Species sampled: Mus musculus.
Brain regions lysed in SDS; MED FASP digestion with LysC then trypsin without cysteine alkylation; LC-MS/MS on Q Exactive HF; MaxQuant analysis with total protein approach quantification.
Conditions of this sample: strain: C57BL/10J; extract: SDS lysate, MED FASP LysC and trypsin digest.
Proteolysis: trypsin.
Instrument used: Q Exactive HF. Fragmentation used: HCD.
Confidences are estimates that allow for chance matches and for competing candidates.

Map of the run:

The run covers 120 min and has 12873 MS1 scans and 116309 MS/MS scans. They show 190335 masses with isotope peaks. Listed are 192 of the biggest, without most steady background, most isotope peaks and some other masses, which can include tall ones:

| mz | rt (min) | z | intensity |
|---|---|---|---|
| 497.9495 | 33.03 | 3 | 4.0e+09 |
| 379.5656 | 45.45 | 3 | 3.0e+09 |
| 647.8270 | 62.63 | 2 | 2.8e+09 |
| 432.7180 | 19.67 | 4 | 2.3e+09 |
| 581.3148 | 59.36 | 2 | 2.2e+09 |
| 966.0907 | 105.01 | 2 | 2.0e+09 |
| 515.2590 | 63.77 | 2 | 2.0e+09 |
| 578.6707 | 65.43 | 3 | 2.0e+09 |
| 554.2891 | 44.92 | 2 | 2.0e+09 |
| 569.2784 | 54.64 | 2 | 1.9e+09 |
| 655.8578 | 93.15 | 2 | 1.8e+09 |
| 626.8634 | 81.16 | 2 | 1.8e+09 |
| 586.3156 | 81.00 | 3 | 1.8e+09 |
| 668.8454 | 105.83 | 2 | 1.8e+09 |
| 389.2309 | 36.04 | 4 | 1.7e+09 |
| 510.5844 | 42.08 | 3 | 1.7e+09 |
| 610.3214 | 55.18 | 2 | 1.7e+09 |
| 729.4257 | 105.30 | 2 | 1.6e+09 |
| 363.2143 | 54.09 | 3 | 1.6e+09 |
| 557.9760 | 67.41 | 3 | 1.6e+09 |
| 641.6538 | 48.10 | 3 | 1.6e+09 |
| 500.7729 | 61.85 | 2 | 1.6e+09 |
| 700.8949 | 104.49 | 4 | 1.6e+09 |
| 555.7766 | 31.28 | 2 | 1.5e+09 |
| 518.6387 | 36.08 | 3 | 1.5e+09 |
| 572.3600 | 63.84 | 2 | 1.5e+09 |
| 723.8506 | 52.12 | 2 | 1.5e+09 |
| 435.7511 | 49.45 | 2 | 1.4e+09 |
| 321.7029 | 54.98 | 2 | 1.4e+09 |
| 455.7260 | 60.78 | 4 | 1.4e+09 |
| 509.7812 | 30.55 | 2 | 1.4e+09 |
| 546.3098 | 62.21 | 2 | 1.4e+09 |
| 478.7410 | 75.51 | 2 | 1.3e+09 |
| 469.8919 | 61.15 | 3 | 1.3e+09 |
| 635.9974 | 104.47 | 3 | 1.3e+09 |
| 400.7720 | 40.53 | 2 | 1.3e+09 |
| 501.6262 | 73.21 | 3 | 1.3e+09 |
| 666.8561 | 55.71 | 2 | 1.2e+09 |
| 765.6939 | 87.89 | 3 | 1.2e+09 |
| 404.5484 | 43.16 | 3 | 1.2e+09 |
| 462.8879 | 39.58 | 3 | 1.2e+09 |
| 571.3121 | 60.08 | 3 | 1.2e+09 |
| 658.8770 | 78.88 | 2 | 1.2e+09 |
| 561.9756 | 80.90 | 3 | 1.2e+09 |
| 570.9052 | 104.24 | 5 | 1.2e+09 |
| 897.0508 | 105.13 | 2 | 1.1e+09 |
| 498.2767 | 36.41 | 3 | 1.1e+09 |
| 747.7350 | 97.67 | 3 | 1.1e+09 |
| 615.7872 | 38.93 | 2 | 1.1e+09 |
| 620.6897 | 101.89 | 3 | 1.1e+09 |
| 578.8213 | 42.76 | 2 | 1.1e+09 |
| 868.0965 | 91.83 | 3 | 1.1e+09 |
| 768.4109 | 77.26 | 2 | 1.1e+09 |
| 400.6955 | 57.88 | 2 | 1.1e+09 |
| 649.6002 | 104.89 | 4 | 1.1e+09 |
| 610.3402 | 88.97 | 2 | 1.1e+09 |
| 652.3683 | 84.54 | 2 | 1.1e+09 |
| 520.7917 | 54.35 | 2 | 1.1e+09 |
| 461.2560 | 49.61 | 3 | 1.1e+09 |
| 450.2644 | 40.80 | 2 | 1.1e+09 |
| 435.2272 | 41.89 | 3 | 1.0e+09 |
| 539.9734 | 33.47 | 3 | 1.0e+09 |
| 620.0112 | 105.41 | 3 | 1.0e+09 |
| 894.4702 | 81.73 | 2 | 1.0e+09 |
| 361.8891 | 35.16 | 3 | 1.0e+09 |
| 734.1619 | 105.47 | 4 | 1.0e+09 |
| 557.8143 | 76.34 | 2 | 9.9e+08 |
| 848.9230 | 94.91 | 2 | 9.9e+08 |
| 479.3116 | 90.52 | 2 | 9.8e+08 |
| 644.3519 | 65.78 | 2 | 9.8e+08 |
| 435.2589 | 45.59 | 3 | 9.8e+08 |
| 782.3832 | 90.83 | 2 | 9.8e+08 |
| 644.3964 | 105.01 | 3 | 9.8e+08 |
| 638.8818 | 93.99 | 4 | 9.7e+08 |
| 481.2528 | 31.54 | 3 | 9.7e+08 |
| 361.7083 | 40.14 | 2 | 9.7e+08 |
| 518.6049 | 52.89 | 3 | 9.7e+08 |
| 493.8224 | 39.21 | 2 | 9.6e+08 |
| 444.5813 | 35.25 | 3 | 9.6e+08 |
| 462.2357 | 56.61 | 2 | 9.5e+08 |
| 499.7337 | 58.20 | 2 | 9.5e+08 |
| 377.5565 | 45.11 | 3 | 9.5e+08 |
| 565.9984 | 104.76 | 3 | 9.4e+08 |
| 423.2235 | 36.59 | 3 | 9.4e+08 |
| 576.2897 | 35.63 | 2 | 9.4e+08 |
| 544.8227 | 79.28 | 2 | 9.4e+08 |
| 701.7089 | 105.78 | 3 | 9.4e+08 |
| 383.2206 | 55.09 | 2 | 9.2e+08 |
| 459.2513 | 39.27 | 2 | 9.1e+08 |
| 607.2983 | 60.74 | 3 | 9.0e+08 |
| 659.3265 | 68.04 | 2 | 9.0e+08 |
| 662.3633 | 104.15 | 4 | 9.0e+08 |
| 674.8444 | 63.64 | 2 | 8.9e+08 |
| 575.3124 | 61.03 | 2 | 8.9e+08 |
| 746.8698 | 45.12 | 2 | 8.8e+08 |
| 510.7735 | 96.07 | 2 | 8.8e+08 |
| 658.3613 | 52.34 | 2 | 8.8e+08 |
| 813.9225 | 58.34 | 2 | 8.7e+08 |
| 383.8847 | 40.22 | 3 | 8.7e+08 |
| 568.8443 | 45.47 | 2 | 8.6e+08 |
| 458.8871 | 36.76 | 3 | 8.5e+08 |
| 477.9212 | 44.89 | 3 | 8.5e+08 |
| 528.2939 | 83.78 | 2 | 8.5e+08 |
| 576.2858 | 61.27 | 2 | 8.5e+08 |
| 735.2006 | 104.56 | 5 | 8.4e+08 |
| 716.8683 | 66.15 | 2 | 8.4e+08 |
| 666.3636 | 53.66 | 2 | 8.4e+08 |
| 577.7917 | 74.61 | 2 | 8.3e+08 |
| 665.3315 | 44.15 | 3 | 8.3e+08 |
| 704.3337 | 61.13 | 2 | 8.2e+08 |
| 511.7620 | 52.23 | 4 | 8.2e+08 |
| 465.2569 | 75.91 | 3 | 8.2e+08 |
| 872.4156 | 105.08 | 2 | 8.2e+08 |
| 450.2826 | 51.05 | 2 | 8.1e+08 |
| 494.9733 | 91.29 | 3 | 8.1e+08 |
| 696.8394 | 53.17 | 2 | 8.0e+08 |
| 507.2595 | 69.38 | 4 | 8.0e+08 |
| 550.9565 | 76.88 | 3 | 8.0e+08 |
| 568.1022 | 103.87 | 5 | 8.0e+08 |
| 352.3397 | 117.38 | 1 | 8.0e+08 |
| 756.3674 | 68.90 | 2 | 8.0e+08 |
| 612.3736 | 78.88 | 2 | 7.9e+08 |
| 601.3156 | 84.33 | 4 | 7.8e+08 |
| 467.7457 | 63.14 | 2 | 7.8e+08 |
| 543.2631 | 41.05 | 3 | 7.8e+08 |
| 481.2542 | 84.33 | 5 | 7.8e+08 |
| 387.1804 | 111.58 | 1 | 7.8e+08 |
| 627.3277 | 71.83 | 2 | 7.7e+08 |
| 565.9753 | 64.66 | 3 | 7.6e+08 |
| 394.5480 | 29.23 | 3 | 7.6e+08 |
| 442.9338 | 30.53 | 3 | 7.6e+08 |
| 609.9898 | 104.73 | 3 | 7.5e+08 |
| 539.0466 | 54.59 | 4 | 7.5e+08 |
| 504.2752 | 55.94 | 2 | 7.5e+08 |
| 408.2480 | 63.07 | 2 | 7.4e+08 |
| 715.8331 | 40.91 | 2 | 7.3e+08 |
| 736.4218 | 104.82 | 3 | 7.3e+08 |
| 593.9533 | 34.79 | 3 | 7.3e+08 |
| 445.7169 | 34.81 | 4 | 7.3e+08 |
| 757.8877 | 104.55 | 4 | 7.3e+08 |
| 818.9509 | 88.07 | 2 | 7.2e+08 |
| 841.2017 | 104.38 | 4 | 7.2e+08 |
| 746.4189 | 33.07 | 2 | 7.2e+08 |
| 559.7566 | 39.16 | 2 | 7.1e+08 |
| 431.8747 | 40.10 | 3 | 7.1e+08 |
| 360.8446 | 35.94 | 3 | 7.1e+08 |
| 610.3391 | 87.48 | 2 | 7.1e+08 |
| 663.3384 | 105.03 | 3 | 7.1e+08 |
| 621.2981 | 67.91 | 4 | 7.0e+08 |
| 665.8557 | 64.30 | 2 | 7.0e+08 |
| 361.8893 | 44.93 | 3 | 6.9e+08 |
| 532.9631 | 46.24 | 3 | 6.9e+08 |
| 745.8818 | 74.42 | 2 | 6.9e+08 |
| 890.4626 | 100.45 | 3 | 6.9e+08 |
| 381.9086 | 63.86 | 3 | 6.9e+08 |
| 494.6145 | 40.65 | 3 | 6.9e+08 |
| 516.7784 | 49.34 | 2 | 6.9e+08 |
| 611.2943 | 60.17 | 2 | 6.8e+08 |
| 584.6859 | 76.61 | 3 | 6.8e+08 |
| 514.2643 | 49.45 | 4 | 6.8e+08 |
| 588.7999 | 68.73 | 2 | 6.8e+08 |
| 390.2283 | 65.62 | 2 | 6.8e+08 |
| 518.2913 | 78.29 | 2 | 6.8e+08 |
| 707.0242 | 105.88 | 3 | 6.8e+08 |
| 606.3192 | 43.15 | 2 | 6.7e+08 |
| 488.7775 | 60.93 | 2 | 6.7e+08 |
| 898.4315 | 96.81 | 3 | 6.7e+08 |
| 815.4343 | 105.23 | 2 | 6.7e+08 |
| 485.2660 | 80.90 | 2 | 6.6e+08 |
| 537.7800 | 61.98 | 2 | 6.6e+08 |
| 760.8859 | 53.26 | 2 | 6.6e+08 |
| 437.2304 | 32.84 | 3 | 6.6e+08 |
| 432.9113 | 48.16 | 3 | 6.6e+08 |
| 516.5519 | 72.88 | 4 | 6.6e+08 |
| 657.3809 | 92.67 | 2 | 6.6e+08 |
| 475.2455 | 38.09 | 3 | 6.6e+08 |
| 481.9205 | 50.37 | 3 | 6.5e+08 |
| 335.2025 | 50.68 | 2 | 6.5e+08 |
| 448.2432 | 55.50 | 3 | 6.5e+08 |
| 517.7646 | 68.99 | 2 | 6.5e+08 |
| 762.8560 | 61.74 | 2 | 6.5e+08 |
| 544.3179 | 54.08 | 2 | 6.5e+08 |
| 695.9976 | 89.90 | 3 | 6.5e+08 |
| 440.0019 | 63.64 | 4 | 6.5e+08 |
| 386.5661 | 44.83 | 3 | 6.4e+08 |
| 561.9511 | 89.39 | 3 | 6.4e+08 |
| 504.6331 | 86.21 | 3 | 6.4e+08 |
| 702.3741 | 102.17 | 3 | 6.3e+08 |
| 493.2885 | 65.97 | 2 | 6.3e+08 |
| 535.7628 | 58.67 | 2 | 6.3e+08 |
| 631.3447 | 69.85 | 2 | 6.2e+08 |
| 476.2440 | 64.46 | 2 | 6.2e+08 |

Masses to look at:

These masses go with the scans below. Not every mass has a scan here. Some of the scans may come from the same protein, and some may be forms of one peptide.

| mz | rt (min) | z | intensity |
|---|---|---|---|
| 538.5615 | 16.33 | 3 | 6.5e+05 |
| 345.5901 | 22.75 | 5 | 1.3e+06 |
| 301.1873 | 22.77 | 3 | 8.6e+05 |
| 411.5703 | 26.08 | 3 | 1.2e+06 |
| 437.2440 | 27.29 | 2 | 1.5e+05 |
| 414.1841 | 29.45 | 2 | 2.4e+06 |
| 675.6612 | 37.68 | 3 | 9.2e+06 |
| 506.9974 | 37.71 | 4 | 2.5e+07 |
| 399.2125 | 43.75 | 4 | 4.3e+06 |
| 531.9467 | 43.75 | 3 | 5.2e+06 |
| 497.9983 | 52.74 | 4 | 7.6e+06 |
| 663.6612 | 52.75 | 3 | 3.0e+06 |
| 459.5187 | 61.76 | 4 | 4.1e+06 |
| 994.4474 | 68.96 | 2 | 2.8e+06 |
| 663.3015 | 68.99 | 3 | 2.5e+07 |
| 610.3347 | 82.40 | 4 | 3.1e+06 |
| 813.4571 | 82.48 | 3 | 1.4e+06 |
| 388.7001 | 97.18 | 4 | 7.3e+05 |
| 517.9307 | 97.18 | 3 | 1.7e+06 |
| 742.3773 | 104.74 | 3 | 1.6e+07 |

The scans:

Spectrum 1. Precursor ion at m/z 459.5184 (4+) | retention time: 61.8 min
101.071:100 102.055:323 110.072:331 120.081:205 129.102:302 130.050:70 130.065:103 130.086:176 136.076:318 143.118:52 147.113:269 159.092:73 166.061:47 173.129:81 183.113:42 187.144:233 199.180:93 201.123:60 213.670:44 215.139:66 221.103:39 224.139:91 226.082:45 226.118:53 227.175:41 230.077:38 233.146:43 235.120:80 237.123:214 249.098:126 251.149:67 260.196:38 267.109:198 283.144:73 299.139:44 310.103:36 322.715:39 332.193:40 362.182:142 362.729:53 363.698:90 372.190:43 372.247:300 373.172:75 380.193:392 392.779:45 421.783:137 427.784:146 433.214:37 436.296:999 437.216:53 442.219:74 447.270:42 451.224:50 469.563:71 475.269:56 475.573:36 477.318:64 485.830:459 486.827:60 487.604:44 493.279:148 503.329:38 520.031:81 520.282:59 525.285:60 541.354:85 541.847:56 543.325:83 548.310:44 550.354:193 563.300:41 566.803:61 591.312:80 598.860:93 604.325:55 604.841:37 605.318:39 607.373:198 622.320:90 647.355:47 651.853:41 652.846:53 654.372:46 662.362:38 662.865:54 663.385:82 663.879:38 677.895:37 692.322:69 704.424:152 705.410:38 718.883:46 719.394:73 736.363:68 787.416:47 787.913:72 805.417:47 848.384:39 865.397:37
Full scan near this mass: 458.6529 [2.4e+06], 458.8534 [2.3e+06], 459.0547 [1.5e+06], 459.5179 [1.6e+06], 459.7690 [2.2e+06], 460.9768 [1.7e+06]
Peak annotations: 147.11 y1 +K | 392.78 y6²⁺ | 436.30 y7²⁺ +S | 485.83 y8²⁺ +V | 550.35 y9²⁺ +E | 607.37 y10²⁺ +N | 267.11 b2 +EH | 380.19 b3 +L | 493.28 b4 +I | 622.32 b5 +E | 736.36 b6 +N | 129.10 y1-H2O | 130.09 y1-NH3 | 541.35 y4-NH3 | 427.78 y7-NH3²⁺ | 477.32 y8-NH3²⁺ | 598.86 y10-NH3²⁺ | 663.39 y11-NH3²⁺ | 249.10 b2-H2O | 362.18 b3-H2O | 475.27 b4-H2O | 848.38 b7-NH3 | 102.06 a1 | 173.13 SI-CO internal | 183.11 SI-H2O internal | 199.18 LI-CO internal | 201.12 SI internal | 227.18 LI internal | 251.15 HL internal | 110.07 immonium H
Call: EHLIENEVSILRRVK
How sure: confident

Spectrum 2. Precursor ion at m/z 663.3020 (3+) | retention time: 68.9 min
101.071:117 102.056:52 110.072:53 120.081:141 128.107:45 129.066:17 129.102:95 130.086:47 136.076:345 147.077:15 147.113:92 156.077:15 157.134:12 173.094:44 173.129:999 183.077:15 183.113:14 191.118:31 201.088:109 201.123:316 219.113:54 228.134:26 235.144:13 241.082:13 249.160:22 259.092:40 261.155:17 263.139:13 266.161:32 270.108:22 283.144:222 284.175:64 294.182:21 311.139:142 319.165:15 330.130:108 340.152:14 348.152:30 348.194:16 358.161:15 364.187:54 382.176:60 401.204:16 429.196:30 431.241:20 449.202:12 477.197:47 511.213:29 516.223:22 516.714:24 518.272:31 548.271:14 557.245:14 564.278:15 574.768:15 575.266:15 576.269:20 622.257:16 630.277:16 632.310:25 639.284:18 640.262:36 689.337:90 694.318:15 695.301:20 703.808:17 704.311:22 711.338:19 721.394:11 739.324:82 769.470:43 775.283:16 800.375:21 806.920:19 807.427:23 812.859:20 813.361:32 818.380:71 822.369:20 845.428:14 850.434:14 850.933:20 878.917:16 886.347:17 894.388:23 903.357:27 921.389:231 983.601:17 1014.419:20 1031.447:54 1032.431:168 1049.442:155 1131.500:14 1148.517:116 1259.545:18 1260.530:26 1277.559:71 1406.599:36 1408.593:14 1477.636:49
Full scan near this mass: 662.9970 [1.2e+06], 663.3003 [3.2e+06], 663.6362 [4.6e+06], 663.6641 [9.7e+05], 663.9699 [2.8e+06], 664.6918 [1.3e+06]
Peak annotations: 147.11 y1 +K | 284.18 y2 +H | 431.24 y3 +F | 518.27 y4 +S | 632.31 y5 +N | 689.34 y6 +G | 818.38 y7 +E | 921.39 y8 +C | 1049.44 y9 +Q | 1148.52 y10 +V | 574.77 y10²⁺ | 1277.56 y11 +E | 639.28 y11²⁺ | 1406.60 y12 +E | 703.81 y12²⁺ | 1477.64 y13 +A | 739.32 y13²⁺ | 812.86 y14²⁺ +F | 894.39 y15²⁺ +Y | 201.12 b2 +TV | 364.19 b3 +Y | 711.34 b6 +FAE | 129.10 y1-H2O | 130.09 y1-NH3 | 266.16 y2-H2O | 800.38 y7-H2O | 1031.45 y9-H2O | 1032.43 y9-NH3 | 516.22 y9-H2O²⁺ | 516.71 y9-NH3²⁺ | 1131.50 y10-NH3 | 1259.55 y11-H2O | 1260.53 y11-NH3 | 630.28 y11-H2O²⁺ | 183.11 b2-H2O | 564.28 b5-H2O | 822.37 b7-H2O | 173.13 a2 | 173.09 AE-CO internal | 183.08 AE-H2O internal | 191.12 FA-CO internal | 201.09 AE internal | 219.11 FA internal | 228.13 VQ internal | 235.14 VY-CO internal | 241.08 EE-H2O internal | 259.09 EE internal | 263.14 VY internal | 283.14 YF-CO internal | 311.14 YF internal | 330.13 AEE internal | 340.15 EEV-H2O internal | 358.16 EEV internal | 382.18 YFA internal | 429.20 AEEV internal | 477.20 FAEE internal | 101.07 immonium Q | 102.06 immonium E | 110.07 immonium H | 120.08 immonium F | 136.08 immonium Y | 575.27 y10²⁺ iso1 | 704.31 y12²⁺ iso1 | 813.36 y14²⁺ iso1
Call: TVYFAEEVQCEGNSFHK
How sure: confident

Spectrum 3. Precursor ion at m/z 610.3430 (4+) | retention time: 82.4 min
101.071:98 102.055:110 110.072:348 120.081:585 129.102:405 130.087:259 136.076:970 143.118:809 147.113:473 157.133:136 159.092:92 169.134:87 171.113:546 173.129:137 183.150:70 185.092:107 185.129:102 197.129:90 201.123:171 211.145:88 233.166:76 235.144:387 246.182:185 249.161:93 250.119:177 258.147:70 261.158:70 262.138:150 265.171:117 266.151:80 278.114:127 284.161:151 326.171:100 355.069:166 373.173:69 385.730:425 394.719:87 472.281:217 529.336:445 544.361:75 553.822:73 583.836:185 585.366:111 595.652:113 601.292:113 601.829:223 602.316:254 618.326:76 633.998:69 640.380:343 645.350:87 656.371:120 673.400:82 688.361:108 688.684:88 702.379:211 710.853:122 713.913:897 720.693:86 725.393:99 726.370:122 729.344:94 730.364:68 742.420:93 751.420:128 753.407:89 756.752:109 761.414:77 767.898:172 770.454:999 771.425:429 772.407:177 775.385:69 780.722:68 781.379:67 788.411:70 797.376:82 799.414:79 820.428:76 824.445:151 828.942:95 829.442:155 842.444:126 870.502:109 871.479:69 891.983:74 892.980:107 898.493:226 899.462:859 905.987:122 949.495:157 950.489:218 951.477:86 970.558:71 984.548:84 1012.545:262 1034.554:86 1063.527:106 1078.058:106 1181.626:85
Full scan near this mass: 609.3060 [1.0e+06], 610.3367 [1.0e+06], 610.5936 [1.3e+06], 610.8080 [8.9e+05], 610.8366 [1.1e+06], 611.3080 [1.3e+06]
Peak annotations: 147.11 y1 +K | 246.18 y2 +V | 173.13 y3²⁺ +V | 529.34 y5 +PS | 265.17 y5²⁺ | 583.84 y11²⁺ | 640.38 y12²⁺ +L | 713.91 y13²⁺ +F | 770.45 y14²⁺ +I | 756.75 y20³⁺ | 171.11 b2 +GI | 656.37 b6 | 899.46 b8 +DQ | 1012.55 b9 +I | 828.94 b14²⁺ | 905.99 b16²⁺ +PG | 129.10 y1-H2O | 130.09 y1-NH3 | 820.43 b14-NH3²⁺ | 143.12 a2 | 984.55 a9 | 169.13 VP-CO internal | 185.09 PS internal | 197.13 VP internal | 233.17 IF-CO internal | 261.16 IF internal | 266.15 VPS-H2O internal | 284.16 VPS internal | 101.07 immonium Q | 120.08 immonium F | 829.44 b14²⁺ iso1
Call: GITRLDDQIFLNRNPGVPSVVK
How sure: confident

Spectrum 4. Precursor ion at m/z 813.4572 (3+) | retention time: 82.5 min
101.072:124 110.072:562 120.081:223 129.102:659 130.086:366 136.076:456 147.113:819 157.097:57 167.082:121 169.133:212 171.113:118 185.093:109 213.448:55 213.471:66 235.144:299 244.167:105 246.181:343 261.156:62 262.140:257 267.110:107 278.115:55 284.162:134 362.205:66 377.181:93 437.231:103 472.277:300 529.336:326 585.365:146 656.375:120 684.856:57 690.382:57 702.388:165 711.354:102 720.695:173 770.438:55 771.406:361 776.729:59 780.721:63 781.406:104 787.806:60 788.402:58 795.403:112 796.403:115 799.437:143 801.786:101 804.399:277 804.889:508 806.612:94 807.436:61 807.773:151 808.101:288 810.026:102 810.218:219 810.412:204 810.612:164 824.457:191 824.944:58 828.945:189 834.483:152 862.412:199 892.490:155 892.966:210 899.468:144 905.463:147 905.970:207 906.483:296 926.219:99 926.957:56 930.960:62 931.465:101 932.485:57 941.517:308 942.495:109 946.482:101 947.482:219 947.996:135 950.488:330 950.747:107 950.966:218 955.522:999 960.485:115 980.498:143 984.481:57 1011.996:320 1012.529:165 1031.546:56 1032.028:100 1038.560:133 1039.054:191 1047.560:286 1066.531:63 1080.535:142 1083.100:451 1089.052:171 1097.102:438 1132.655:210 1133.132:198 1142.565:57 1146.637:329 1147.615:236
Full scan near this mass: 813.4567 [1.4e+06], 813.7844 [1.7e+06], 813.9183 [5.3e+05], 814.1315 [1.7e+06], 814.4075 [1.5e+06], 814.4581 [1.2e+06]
The same neutral mass as scan 3, in a different charge state and at about the same time. The peaks in common include that scan's b6, b8, b9, b14²⁺, b16²⁺, y1, y2 and y5.
Peak annotations: 147.11 y1 +K | 246.18 y2 +V | 529.34 y5 +PSV | 834.48 y15²⁺ | 171.11 b2 +GI | 656.38 b6 | 771.41 b7 +D | 899.47 b8 +Q | 1012.53 b9 +I | 828.95 b14²⁺ | 905.97 b16²⁺ +PG | 955.52 b17²⁺ +V | 1047.56 b19²⁺ +PS | 1097.10 b20²⁺ +V | 1146.64 b21²⁺ +V | 129.10 y1-H2O | 130.09 y1-NH3 | 1142.57 b10-NH3 | 684.86 b12-H2O²⁺ | 1038.56 b19-H2O²⁺ | 1039.05 b19-NH3²⁺ | 244.17 a3 | 807.77 precursor-NH3³⁺ | 284.16 VPS internal | 101.07 immonium Q | 120.08 immonium F | 808.10 precursor-NH3³⁺ iso1
Call: GITRLDDQIFLNRNPGVPSVVK
How sure: confident

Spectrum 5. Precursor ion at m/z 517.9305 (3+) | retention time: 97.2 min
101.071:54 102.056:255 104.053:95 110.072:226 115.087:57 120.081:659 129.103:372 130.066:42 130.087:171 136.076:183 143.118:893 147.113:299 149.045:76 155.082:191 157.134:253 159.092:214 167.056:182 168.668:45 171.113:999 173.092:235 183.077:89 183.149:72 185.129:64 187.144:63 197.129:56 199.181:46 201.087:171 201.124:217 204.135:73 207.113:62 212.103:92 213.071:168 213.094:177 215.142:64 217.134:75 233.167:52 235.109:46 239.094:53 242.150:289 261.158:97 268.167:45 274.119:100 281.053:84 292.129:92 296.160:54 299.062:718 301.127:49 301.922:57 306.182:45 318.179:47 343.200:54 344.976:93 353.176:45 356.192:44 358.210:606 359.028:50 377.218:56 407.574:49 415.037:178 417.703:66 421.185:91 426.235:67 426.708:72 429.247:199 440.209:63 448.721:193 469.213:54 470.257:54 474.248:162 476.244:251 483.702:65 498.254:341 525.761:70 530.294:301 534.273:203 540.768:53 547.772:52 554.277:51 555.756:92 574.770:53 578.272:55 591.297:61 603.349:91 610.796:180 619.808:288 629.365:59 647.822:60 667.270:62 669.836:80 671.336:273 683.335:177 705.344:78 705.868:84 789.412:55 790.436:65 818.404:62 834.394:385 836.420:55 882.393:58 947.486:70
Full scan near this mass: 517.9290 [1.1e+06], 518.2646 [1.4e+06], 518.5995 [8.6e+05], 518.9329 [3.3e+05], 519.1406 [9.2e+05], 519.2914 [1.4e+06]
Peak annotations: 147.11 y1 +K | 204.14 y2 +G | 318.18 y3 +N | 421.19 y4 +C | 534.27 y5 +L | 671.34 y6 +H | 834.39 y7 +Y | 417.70 y7²⁺ | 947.49 y8 +I | 474.25 y8²⁺ | 547.77 y9²⁺ +F | 591.30 y10²⁺ +S | 619.81 y11²⁺ +G | 201.09 b2 +EA | 129.10 y1-H2O | 130.09 y1-NH3 | 610.80 y11-H2O²⁺ | 183.08 b2-H2O | 296.16 b3-H2O | 353.18 b4-H2O | 440.21 b5-H2O | 102.06 a1 | 173.09 a2 | 242.15 ALG internal | 274.12 GSF-H2O internal | 292.13 GSF internal | 110.07 immonium H | 120.08 immonium F | 136.08 immonium Y
Call: EALGSFIYHLCNGK
How sure: fairly confident

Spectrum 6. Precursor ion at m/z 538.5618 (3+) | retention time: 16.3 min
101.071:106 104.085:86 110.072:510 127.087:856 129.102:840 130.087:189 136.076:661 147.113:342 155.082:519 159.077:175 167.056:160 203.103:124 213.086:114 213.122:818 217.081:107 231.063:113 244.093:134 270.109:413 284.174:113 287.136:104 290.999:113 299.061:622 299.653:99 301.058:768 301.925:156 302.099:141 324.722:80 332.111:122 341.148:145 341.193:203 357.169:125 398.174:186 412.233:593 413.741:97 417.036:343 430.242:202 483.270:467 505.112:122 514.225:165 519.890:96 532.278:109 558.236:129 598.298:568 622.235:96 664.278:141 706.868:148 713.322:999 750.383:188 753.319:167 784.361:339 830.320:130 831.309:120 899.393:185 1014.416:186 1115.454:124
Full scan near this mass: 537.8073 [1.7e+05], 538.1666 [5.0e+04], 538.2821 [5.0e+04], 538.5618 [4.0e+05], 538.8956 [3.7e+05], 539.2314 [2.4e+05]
Peak annotations: 147.11 y1 +K | 284.17 y2 +H | 341.19 y3 +G | 412.23 y4 +A | 483.27 y5 +A | 598.30 y6 +D | 299.65 y6²⁺ | 713.32 y7 +D | 357.17 y7²⁺ | 784.36 y8 +A | 899.39 y9 +D | 1014.42 y10 +D | 1115.45 y11 +T | 558.24 y11²⁺ | 155.08 b2 +GP | 270.11 b3 +D | 398.17 b4 +Q | 830.32 b8 | 129.10 y1-H2O | 130.09 y1-NH3 | 664.28 y13-NH3²⁺ | 127.09 a2 | 203.10 TT internal | 213.09 PD internal | 217.08 TD internal | 231.06 DD internal | 244.09 DQ internal | 302.10 DDA internal | 332.11 TDD internal | 341.15 PDQ internal | 101.07 immonium Q | 110.07 immonium H
Call: GPDQTTDDADDAAGHK
How sure: confident

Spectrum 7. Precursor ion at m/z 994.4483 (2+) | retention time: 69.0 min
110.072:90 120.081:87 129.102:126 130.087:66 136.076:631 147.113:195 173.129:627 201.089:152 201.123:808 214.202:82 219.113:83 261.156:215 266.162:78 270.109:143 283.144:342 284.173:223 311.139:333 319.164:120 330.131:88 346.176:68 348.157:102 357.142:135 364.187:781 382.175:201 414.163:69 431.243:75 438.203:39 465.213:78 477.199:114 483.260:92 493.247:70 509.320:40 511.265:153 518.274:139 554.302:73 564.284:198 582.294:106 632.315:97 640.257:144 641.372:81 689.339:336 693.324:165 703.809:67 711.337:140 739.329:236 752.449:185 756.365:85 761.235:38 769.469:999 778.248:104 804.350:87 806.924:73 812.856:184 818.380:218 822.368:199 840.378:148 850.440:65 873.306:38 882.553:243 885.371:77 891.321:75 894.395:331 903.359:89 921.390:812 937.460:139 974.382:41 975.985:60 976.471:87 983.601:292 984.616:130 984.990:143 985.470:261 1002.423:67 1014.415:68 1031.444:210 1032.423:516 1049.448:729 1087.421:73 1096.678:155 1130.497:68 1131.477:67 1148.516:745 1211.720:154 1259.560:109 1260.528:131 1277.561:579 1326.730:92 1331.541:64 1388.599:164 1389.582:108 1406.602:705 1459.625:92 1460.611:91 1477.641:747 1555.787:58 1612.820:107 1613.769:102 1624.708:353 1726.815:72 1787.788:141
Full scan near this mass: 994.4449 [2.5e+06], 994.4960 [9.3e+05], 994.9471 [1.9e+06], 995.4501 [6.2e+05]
The same neutral mass as scan 2, in a different charge state and at about the same time. Shared peaks include that scan's y10, y11, y12, y12²⁺, y13, y13²⁺, y14²⁺ and y15²⁺.
Peak annotations: 147.11 y1 +K | 284.17 y2 +H | 431.24 y3 +F | 518.27 y4 +S | 632.32 y5 +N | 689.34 y6 +G | 818.38 y7 +E | 921.39 y8 +C | 1049.45 y9 +Q | 1148.52 y10 +V | 1277.56 y11 +E | 1406.60 y12 +E | 703.81 y12²⁺ | 1477.64 y13 +A | 739.33 y13²⁺ | 1624.71 y14 +F | 812.86 y14²⁺ | 1787.79 y15 +Y | 894.40 y15²⁺ | 201.12 b2 +TV | 364.19 b3 +Y | 582.29 b5 +FA | 711.34 b6 +E | 840.38 b7 +E | 129.10 y1-H2O | 130.09 y1-NH3 | 266.16 y2-H2O | 1031.44 y9-H2O | 1032.42 y9-NH3 | 1130.50 y10-H2O | 1259.56 y11-H2O | 1260.53 y11-NH3 | 1388.60 y12-H2O | 1389.58 y12-NH3 | 1459.63 y13-H2O | 1460.61 y13-NH3 | 804.35 y14-NH3²⁺ | 346.18 b3-H2O | 493.25 b4-H2O | 564.28 b5-H2O | 693.32 b6-H2O | 822.37 b7-H2O | 173.13 a2 | 554.30 a5 | 201.09 AE internal | 219.11 FA internal | 283.14 YF-CO internal | 311.14 YF internal | 330.13 AEE internal | 348.16 FAE internal | 382.18 YFA internal | 477.20 FAEE internal | 110.07 immonium H | 120.08 immonium F | 136.08 immonium Y
Call: TVYFAEEVQCEGNSFHK
How sure: confident

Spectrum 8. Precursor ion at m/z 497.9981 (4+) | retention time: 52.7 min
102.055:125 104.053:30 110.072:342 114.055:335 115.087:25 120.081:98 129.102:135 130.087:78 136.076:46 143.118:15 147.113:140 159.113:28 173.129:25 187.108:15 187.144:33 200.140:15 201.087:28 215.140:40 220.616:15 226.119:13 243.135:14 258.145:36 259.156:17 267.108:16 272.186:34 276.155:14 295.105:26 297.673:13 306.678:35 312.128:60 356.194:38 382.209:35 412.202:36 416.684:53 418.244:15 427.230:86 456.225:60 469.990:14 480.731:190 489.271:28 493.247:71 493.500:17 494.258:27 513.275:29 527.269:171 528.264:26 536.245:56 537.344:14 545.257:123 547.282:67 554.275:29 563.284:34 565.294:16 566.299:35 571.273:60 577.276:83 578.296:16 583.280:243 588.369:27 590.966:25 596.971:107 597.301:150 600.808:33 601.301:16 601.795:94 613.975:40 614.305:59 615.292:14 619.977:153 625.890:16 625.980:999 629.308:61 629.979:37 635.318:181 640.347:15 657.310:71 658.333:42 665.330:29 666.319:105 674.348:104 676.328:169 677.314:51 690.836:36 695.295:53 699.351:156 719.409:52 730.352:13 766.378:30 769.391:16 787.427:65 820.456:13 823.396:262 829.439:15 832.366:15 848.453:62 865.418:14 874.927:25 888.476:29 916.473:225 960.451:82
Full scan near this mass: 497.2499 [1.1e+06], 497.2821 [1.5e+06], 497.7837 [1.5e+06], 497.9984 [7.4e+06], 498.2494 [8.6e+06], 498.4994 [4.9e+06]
Peak annotations: 147.11 y1 +K | 418.24 y3 +RD | 547.28 y4 +E | 676.33 y5 +E | 823.40 y6 +F | 412.20 y6²⁺ | 960.45 y7 +H | 480.73 y7²⁺ | 601.80 y9²⁺ +LE | 666.32 y10²⁺ +E | 766.38 y12²⁺ +SI | 563.28 y13³⁺ +R | 596.97 y14³⁺ +T | 625.98 y15³⁺ +S | 114.06 b1 +(+42.01)-A | 201.09 b2 +S | 129.10 y1-H2O | 130.09 y1-NH3 | 536.25 y8-H2O²⁺ | 657.31 y10-H2O²⁺ | 220.62 b4-H2O²⁺ | 640.35 b6-H2O | 769.39 b7-H2O | 493.50 precursor-H2O⁴⁺ | 215.14 IE-CO internal | 243.14 IE internal | 267.11 EH internal | 102.06 immonium E | 110.07 immonium H | 120.08 immonium F | 597.30 y14³⁺ iso1
Call: (+42.01)-ASTRSIELEHFEERDK
How sure: confident

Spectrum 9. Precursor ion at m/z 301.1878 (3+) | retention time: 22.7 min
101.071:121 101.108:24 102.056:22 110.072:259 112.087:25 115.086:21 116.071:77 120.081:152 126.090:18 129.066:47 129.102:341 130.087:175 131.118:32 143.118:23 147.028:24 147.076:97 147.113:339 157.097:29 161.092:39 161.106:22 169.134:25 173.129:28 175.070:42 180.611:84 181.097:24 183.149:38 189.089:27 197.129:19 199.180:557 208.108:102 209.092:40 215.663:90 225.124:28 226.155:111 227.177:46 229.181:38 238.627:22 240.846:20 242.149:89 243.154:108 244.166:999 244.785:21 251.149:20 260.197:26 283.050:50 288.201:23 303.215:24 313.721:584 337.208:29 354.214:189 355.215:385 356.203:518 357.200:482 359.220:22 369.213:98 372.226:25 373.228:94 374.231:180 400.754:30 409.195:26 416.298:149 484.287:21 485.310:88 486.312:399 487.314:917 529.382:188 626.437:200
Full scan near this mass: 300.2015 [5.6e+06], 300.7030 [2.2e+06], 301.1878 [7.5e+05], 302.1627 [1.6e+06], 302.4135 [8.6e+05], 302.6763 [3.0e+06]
Peak annotations: 147.11 y1 +K | 303.22 y2 +R | 416.30 y3 +L | 529.38 y4 +L | 626.44 y5 +P | 313.72 y5²⁺ | 400.75 y7²⁺ +SS | 189.09 b2 +TS | 129.10 y1-H2O | 130.09 y1-NH3 | 161.09 a2 | 101.11 immonium K | 112.09 immonium R-NH3
Call: TSSPLLRK
How sure: confident

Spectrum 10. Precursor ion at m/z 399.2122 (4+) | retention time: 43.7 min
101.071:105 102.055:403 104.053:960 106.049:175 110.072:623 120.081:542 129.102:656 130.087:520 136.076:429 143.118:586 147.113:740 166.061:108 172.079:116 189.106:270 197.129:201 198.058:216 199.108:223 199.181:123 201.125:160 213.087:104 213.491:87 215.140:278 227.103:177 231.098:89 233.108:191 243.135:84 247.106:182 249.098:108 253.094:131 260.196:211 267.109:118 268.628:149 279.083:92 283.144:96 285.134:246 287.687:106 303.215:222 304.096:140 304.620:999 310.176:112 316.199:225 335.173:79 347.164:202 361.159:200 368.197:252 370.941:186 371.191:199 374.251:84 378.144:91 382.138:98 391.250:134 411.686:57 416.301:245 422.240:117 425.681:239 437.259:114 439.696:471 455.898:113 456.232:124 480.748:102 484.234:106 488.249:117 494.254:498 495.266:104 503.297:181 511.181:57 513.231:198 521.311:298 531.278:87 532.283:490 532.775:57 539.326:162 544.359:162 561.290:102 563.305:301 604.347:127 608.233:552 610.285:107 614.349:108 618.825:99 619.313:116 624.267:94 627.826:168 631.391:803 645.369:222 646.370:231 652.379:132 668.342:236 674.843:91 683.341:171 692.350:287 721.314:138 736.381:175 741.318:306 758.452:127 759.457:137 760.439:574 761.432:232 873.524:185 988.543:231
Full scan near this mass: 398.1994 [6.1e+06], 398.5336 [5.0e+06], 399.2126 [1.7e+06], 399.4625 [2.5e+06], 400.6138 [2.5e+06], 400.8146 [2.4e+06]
Peak annotations: 147.11 y1 +K | 303.22 y2 +R | 416.30 y3 +I | 544.36 y4 +Q | 631.39 y5 +S | 316.20 y5²⁺ | 760.44 y6 +E | 873.52 y7 +L | 437.26 y7²⁺ | 988.54 y8 +D | 563.31 y9²⁺ +H | 627.83 y10²⁺ +E | 692.35 y11²⁺ +E | 494.25 y12³⁺ +P | 370.94 y12⁴⁺ | 721.31 b6 | 361.16 b6²⁺ | 129.10 y1-H2O | 130.09 y1-NH3 | 618.83 y10-H2O²⁺ | 619.31 y10-NH3²⁺ | 683.34 y11-H2O²⁺ | 382.14 EHD internal | 511.18 EEHD internal | 608.23 PEEHD internal | 101.07 immonium Q | 102.06 immonium E | 110.07 immonium H | 371.19 y12⁴⁺ iso1
Call: IPEEHDLESQIRK
How sure: confident

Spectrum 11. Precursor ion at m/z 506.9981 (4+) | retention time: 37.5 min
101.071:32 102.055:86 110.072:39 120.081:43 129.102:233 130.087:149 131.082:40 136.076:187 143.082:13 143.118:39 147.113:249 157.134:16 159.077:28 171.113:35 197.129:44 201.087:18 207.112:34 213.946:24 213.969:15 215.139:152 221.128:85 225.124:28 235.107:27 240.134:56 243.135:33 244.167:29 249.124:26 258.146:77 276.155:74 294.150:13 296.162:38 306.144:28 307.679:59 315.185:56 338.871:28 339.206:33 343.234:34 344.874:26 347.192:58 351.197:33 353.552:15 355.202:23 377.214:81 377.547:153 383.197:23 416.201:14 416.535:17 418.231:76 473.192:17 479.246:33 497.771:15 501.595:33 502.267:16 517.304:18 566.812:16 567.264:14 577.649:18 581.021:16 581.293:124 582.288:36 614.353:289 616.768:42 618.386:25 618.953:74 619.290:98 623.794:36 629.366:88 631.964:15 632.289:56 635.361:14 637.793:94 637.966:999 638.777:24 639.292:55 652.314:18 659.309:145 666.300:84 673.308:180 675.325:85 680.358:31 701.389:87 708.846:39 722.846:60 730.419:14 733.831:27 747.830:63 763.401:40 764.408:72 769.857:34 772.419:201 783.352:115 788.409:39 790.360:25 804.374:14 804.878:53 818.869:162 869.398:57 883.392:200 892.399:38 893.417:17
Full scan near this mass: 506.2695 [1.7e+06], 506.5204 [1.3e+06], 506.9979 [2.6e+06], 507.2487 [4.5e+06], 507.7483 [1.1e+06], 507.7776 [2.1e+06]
Peak annotations: 147.11 y1 +K | 276.16 y2 +E | 347.19 y3 +A | 418.23 y4 +A | 581.29 y5 +Y | 680.36 y6 +V | 618.95 y17³⁺ | 637.97 y18³⁺ +G | 171.11 b2 +IG | 637.79 b12²⁺ | 673.31 b13²⁺ +A | 722.85 b14²⁺ +V | 804.37 b15²⁺ +Y | 129.10 y1-H2O | 130.09 y1-NH3 | 258.15 y2-H2O | 783.35 b8-NH3 | 143.12 a2 | 306.14 YAA internal | 101.07 immonium Q | 102.06 immonium E | 136.08 immonium Y | 619.29 y17³⁺ iso1
Call: IGGSERCPRCSQAVYAAEK
How sure: confident

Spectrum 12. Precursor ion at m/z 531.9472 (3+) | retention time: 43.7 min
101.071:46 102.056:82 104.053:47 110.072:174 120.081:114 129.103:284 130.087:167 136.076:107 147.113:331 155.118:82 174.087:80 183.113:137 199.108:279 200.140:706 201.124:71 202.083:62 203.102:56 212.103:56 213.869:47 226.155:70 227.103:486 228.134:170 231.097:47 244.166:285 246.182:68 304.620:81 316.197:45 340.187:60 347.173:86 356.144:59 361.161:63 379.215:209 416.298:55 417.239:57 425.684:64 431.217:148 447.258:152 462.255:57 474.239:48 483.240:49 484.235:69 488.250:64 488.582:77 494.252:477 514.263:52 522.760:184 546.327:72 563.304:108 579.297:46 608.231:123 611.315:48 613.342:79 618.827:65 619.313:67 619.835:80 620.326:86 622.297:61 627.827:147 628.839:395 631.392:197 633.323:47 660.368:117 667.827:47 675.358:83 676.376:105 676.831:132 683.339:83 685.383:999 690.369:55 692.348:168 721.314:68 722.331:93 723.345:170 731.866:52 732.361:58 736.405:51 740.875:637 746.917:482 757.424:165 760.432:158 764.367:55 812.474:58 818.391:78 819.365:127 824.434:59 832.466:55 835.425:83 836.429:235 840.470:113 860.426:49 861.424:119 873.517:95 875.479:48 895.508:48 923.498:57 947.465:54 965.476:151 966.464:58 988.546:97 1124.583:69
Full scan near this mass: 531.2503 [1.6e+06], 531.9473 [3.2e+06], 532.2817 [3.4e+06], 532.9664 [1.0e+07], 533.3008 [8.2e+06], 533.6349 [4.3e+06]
Same neutral mass as scan 10, at another charge and at about the same time. The peaks in common include scan 10's y5²⁺, y6, y7, y8, y9²⁺, y10²⁺, y11²⁺ and y12³⁺.
Peak annotations: 147.11 y1 +K | 416.30 y3 +IR | 631.39 y5 +SQ | 316.20 y5²⁺ | 760.43 y6 +E | 873.52 y7 +L | 988.55 y8 +D | 563.30 y9²⁺ +H | 627.83 y10²⁺ +E | 692.35 y11²⁺ +E | 740.88 y12²⁺ +P | 494.25 y12³⁺ | 340.19 b3 +IPE | 721.31 b6 +EHD | 361.16 b6²⁺ | 129.10 y1-H2O | 130.09 y1-NH3 | 200.14 y3-NH3²⁺ | 618.83 y10-H2O²⁺ | 619.31 y10-NH3²⁺ | 683.34 y11-H2O²⁺ | 731.87 y12-H2O²⁺ | 732.36 y12-NH3²⁺ | 356.14 PEE internal | 608.23 PEEHD internal | 101.07 immonium Q | 102.06 immonium E | 110.07 immonium H
Call: IPEEHDLESQIRK
How sure: confident

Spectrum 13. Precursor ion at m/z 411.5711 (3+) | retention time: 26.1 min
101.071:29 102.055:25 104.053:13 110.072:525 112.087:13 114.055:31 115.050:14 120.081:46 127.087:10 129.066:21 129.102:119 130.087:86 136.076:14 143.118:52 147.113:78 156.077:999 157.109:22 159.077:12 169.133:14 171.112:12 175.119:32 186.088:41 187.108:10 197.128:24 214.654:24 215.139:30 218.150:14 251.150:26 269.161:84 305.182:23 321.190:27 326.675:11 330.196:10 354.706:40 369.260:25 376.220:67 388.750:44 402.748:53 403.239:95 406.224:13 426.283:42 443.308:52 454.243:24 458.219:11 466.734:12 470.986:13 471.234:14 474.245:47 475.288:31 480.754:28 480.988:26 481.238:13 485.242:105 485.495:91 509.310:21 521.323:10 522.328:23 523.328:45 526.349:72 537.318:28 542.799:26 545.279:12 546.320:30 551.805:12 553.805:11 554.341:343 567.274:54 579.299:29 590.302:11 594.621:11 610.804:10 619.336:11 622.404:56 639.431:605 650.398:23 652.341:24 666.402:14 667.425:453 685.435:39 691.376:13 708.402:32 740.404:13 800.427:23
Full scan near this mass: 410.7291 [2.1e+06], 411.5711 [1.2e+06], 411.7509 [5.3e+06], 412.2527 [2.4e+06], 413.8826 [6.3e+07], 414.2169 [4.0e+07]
Peak annotations: 147.11 y1 +K | 218.15 y2 +A | 305.18 y3 +S | 376.22 y4 +A | 475.29 y5 +V | 546.32 y6 +A | 509.31 y10²⁺ | 115.05 b2 +GG | 129.10 y1-H2O | 130.09 y1-NH3 | 740.40 b8-H2O | 112.09 immonium R-NH3
Call: GGTTRTLAVASAK
How sure: fairly confident

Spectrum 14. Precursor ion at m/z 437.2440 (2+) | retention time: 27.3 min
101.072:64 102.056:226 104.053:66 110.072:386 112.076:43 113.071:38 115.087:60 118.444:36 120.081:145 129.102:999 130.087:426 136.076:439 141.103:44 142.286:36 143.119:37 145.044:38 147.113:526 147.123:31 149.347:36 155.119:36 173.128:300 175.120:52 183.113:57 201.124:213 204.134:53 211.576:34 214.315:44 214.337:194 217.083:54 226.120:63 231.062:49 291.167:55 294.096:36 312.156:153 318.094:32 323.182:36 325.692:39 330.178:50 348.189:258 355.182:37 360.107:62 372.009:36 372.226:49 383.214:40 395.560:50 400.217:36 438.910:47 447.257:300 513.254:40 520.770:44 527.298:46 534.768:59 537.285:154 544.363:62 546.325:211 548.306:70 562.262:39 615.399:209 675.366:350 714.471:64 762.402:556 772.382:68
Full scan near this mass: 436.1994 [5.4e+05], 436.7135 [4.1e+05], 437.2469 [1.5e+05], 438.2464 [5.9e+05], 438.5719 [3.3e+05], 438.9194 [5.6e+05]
Peak annotations: no ion series assigned
Call: unknown

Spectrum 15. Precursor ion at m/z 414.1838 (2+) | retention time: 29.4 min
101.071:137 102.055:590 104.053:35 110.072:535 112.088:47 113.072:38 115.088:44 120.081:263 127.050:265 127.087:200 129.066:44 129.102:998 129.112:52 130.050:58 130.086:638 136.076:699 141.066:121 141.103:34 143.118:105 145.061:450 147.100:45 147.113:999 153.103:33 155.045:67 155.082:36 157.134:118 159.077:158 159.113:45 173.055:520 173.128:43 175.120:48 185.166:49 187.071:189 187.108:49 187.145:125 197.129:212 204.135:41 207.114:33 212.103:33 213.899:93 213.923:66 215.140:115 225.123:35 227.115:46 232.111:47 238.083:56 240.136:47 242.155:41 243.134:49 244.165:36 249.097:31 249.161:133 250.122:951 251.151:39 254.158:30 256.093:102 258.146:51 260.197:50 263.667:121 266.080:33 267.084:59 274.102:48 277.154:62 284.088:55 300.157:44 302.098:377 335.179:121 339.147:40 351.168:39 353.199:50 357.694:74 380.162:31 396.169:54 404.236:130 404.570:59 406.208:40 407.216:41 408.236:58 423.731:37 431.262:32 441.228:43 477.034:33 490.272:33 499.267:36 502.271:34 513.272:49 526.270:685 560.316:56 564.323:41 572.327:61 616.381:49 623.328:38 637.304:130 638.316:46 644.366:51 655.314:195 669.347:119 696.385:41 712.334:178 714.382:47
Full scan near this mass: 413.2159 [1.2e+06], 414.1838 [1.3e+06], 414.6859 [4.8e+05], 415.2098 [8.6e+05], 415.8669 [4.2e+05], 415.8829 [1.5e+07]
Peak annotations: 147.11 y1 +K | 250.12 y2 +C | 526.27 y4 +IY | 655.31 y5 +E | 712.33 y6 +G | 173.06 b2 +DG | 302.10 b3 +E | 129.10 y1-H2O | 130.09 y1-NH3 | 232.11 y2-H2O | 637.30 y5-H2O | 155.05 b2-H2O | 284.09 b3-H2O | 145.06 a2 | 274.10 a3 | 159.08 GE-CO internal | 187.07 GE internal | 215.14 EI-CO internal | 225.12 EI-H2O internal | 243.13 EI internal | 249.16 IY-CO internal | 277.15 IY internal | 300.16 GEI internal | 380.16 IYC internal | 102.06 immonium E | 136.08 immonium Y
Call: DGEIYCK
How sure: fairly confident

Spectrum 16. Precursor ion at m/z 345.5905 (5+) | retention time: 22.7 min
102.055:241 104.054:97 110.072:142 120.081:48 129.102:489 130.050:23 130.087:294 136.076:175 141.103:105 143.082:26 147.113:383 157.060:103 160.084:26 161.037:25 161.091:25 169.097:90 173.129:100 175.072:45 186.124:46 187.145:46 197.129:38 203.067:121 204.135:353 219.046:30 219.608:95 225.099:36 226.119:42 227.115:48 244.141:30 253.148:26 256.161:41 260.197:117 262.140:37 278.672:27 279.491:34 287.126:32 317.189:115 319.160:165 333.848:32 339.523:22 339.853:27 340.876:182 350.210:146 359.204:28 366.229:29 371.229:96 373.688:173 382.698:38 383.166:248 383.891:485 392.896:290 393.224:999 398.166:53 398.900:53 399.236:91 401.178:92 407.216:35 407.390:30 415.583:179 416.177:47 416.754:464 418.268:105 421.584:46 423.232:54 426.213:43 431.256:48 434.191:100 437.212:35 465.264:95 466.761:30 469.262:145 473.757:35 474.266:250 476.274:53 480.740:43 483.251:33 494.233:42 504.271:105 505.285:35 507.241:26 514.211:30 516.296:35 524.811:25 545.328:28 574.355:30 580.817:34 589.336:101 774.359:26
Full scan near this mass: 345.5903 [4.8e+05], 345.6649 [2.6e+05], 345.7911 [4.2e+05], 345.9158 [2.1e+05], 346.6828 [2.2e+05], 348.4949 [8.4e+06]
Peak annotations: no ion series assigned
Call: unknown

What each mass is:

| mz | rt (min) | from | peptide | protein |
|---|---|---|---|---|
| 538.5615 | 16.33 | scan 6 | GPDQTTDDADDAAGHK | Rptor |
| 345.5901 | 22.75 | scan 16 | unknown | - |
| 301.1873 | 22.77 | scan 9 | TSSPLLRK | Ndufv3 |
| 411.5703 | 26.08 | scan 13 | GGTTRTLAVASAK | Dclk2 |
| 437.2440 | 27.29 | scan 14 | unknown | - |
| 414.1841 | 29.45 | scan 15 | DGEIYCK | Csrp1 (or a close relative) |
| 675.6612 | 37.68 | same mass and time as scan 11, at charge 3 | IGGSERCPRCSQAVYAAEK | Csrp1 |
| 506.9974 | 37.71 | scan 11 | IGGSERCPRCSQAVYAAEK | Csrp1 |
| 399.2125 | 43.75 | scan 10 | IPEEHDLESQIRK | Rptor |
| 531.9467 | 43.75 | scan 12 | IPEEHDLESQIRK | Rptor |
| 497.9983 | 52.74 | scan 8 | (+42.01)-ASTRSIELEHFEERDK | Dclk2 |
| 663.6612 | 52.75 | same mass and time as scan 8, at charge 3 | (+42.01)-ASTRSIELEHFEERDK | Dclk2 |
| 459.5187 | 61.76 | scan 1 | EHLIENEVSILRRVK | Dclk2 |
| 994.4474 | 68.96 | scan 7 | TVYFAEEVQCEGNSFHK | Csrp1 |
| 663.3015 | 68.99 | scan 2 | TVYFAEEVQCEGNSFHK | Csrp1 |
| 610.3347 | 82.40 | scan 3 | GITRLDDQIFLNRNPGVPSVVK | Rptor |
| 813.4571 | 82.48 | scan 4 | GITRLDDQIFLNRNPGVPSVVK | Rptor |
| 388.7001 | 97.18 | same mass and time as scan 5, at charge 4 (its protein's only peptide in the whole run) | EALGSFIYHLCNGK | Itm2c (rests on one peptide) |
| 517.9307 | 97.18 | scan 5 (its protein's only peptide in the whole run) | EALGSFIYHLCNGK | Itm2c (rests on one peptide) |
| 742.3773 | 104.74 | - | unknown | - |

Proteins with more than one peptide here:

- Scans 1, 8 and 13: 3 peptides of Serine/threonine-protein kinase DCLK2 (Dclk2, Q6PGN3). These scans cover residues 2-17, 171-183 and 433-447 of its 756 residues.
- Scans 2, 7, 11 and 15: 3 peptides of Cysteine and glycine-rich protein 1 (Csrp1, P97315). These scans cover residues 16-32, 113-131 and 162-168 of its 193 residues. 1 of the peptides could also come from a close relative.
- Scans 3, 4, 6, 10 and 12: 3 peptides of Regulatory-associated protein of mTOR (Rptor, Q8K4Q0). These scans cover residues 933-948, 974-986 and 1009-1030 of its 1335 residues.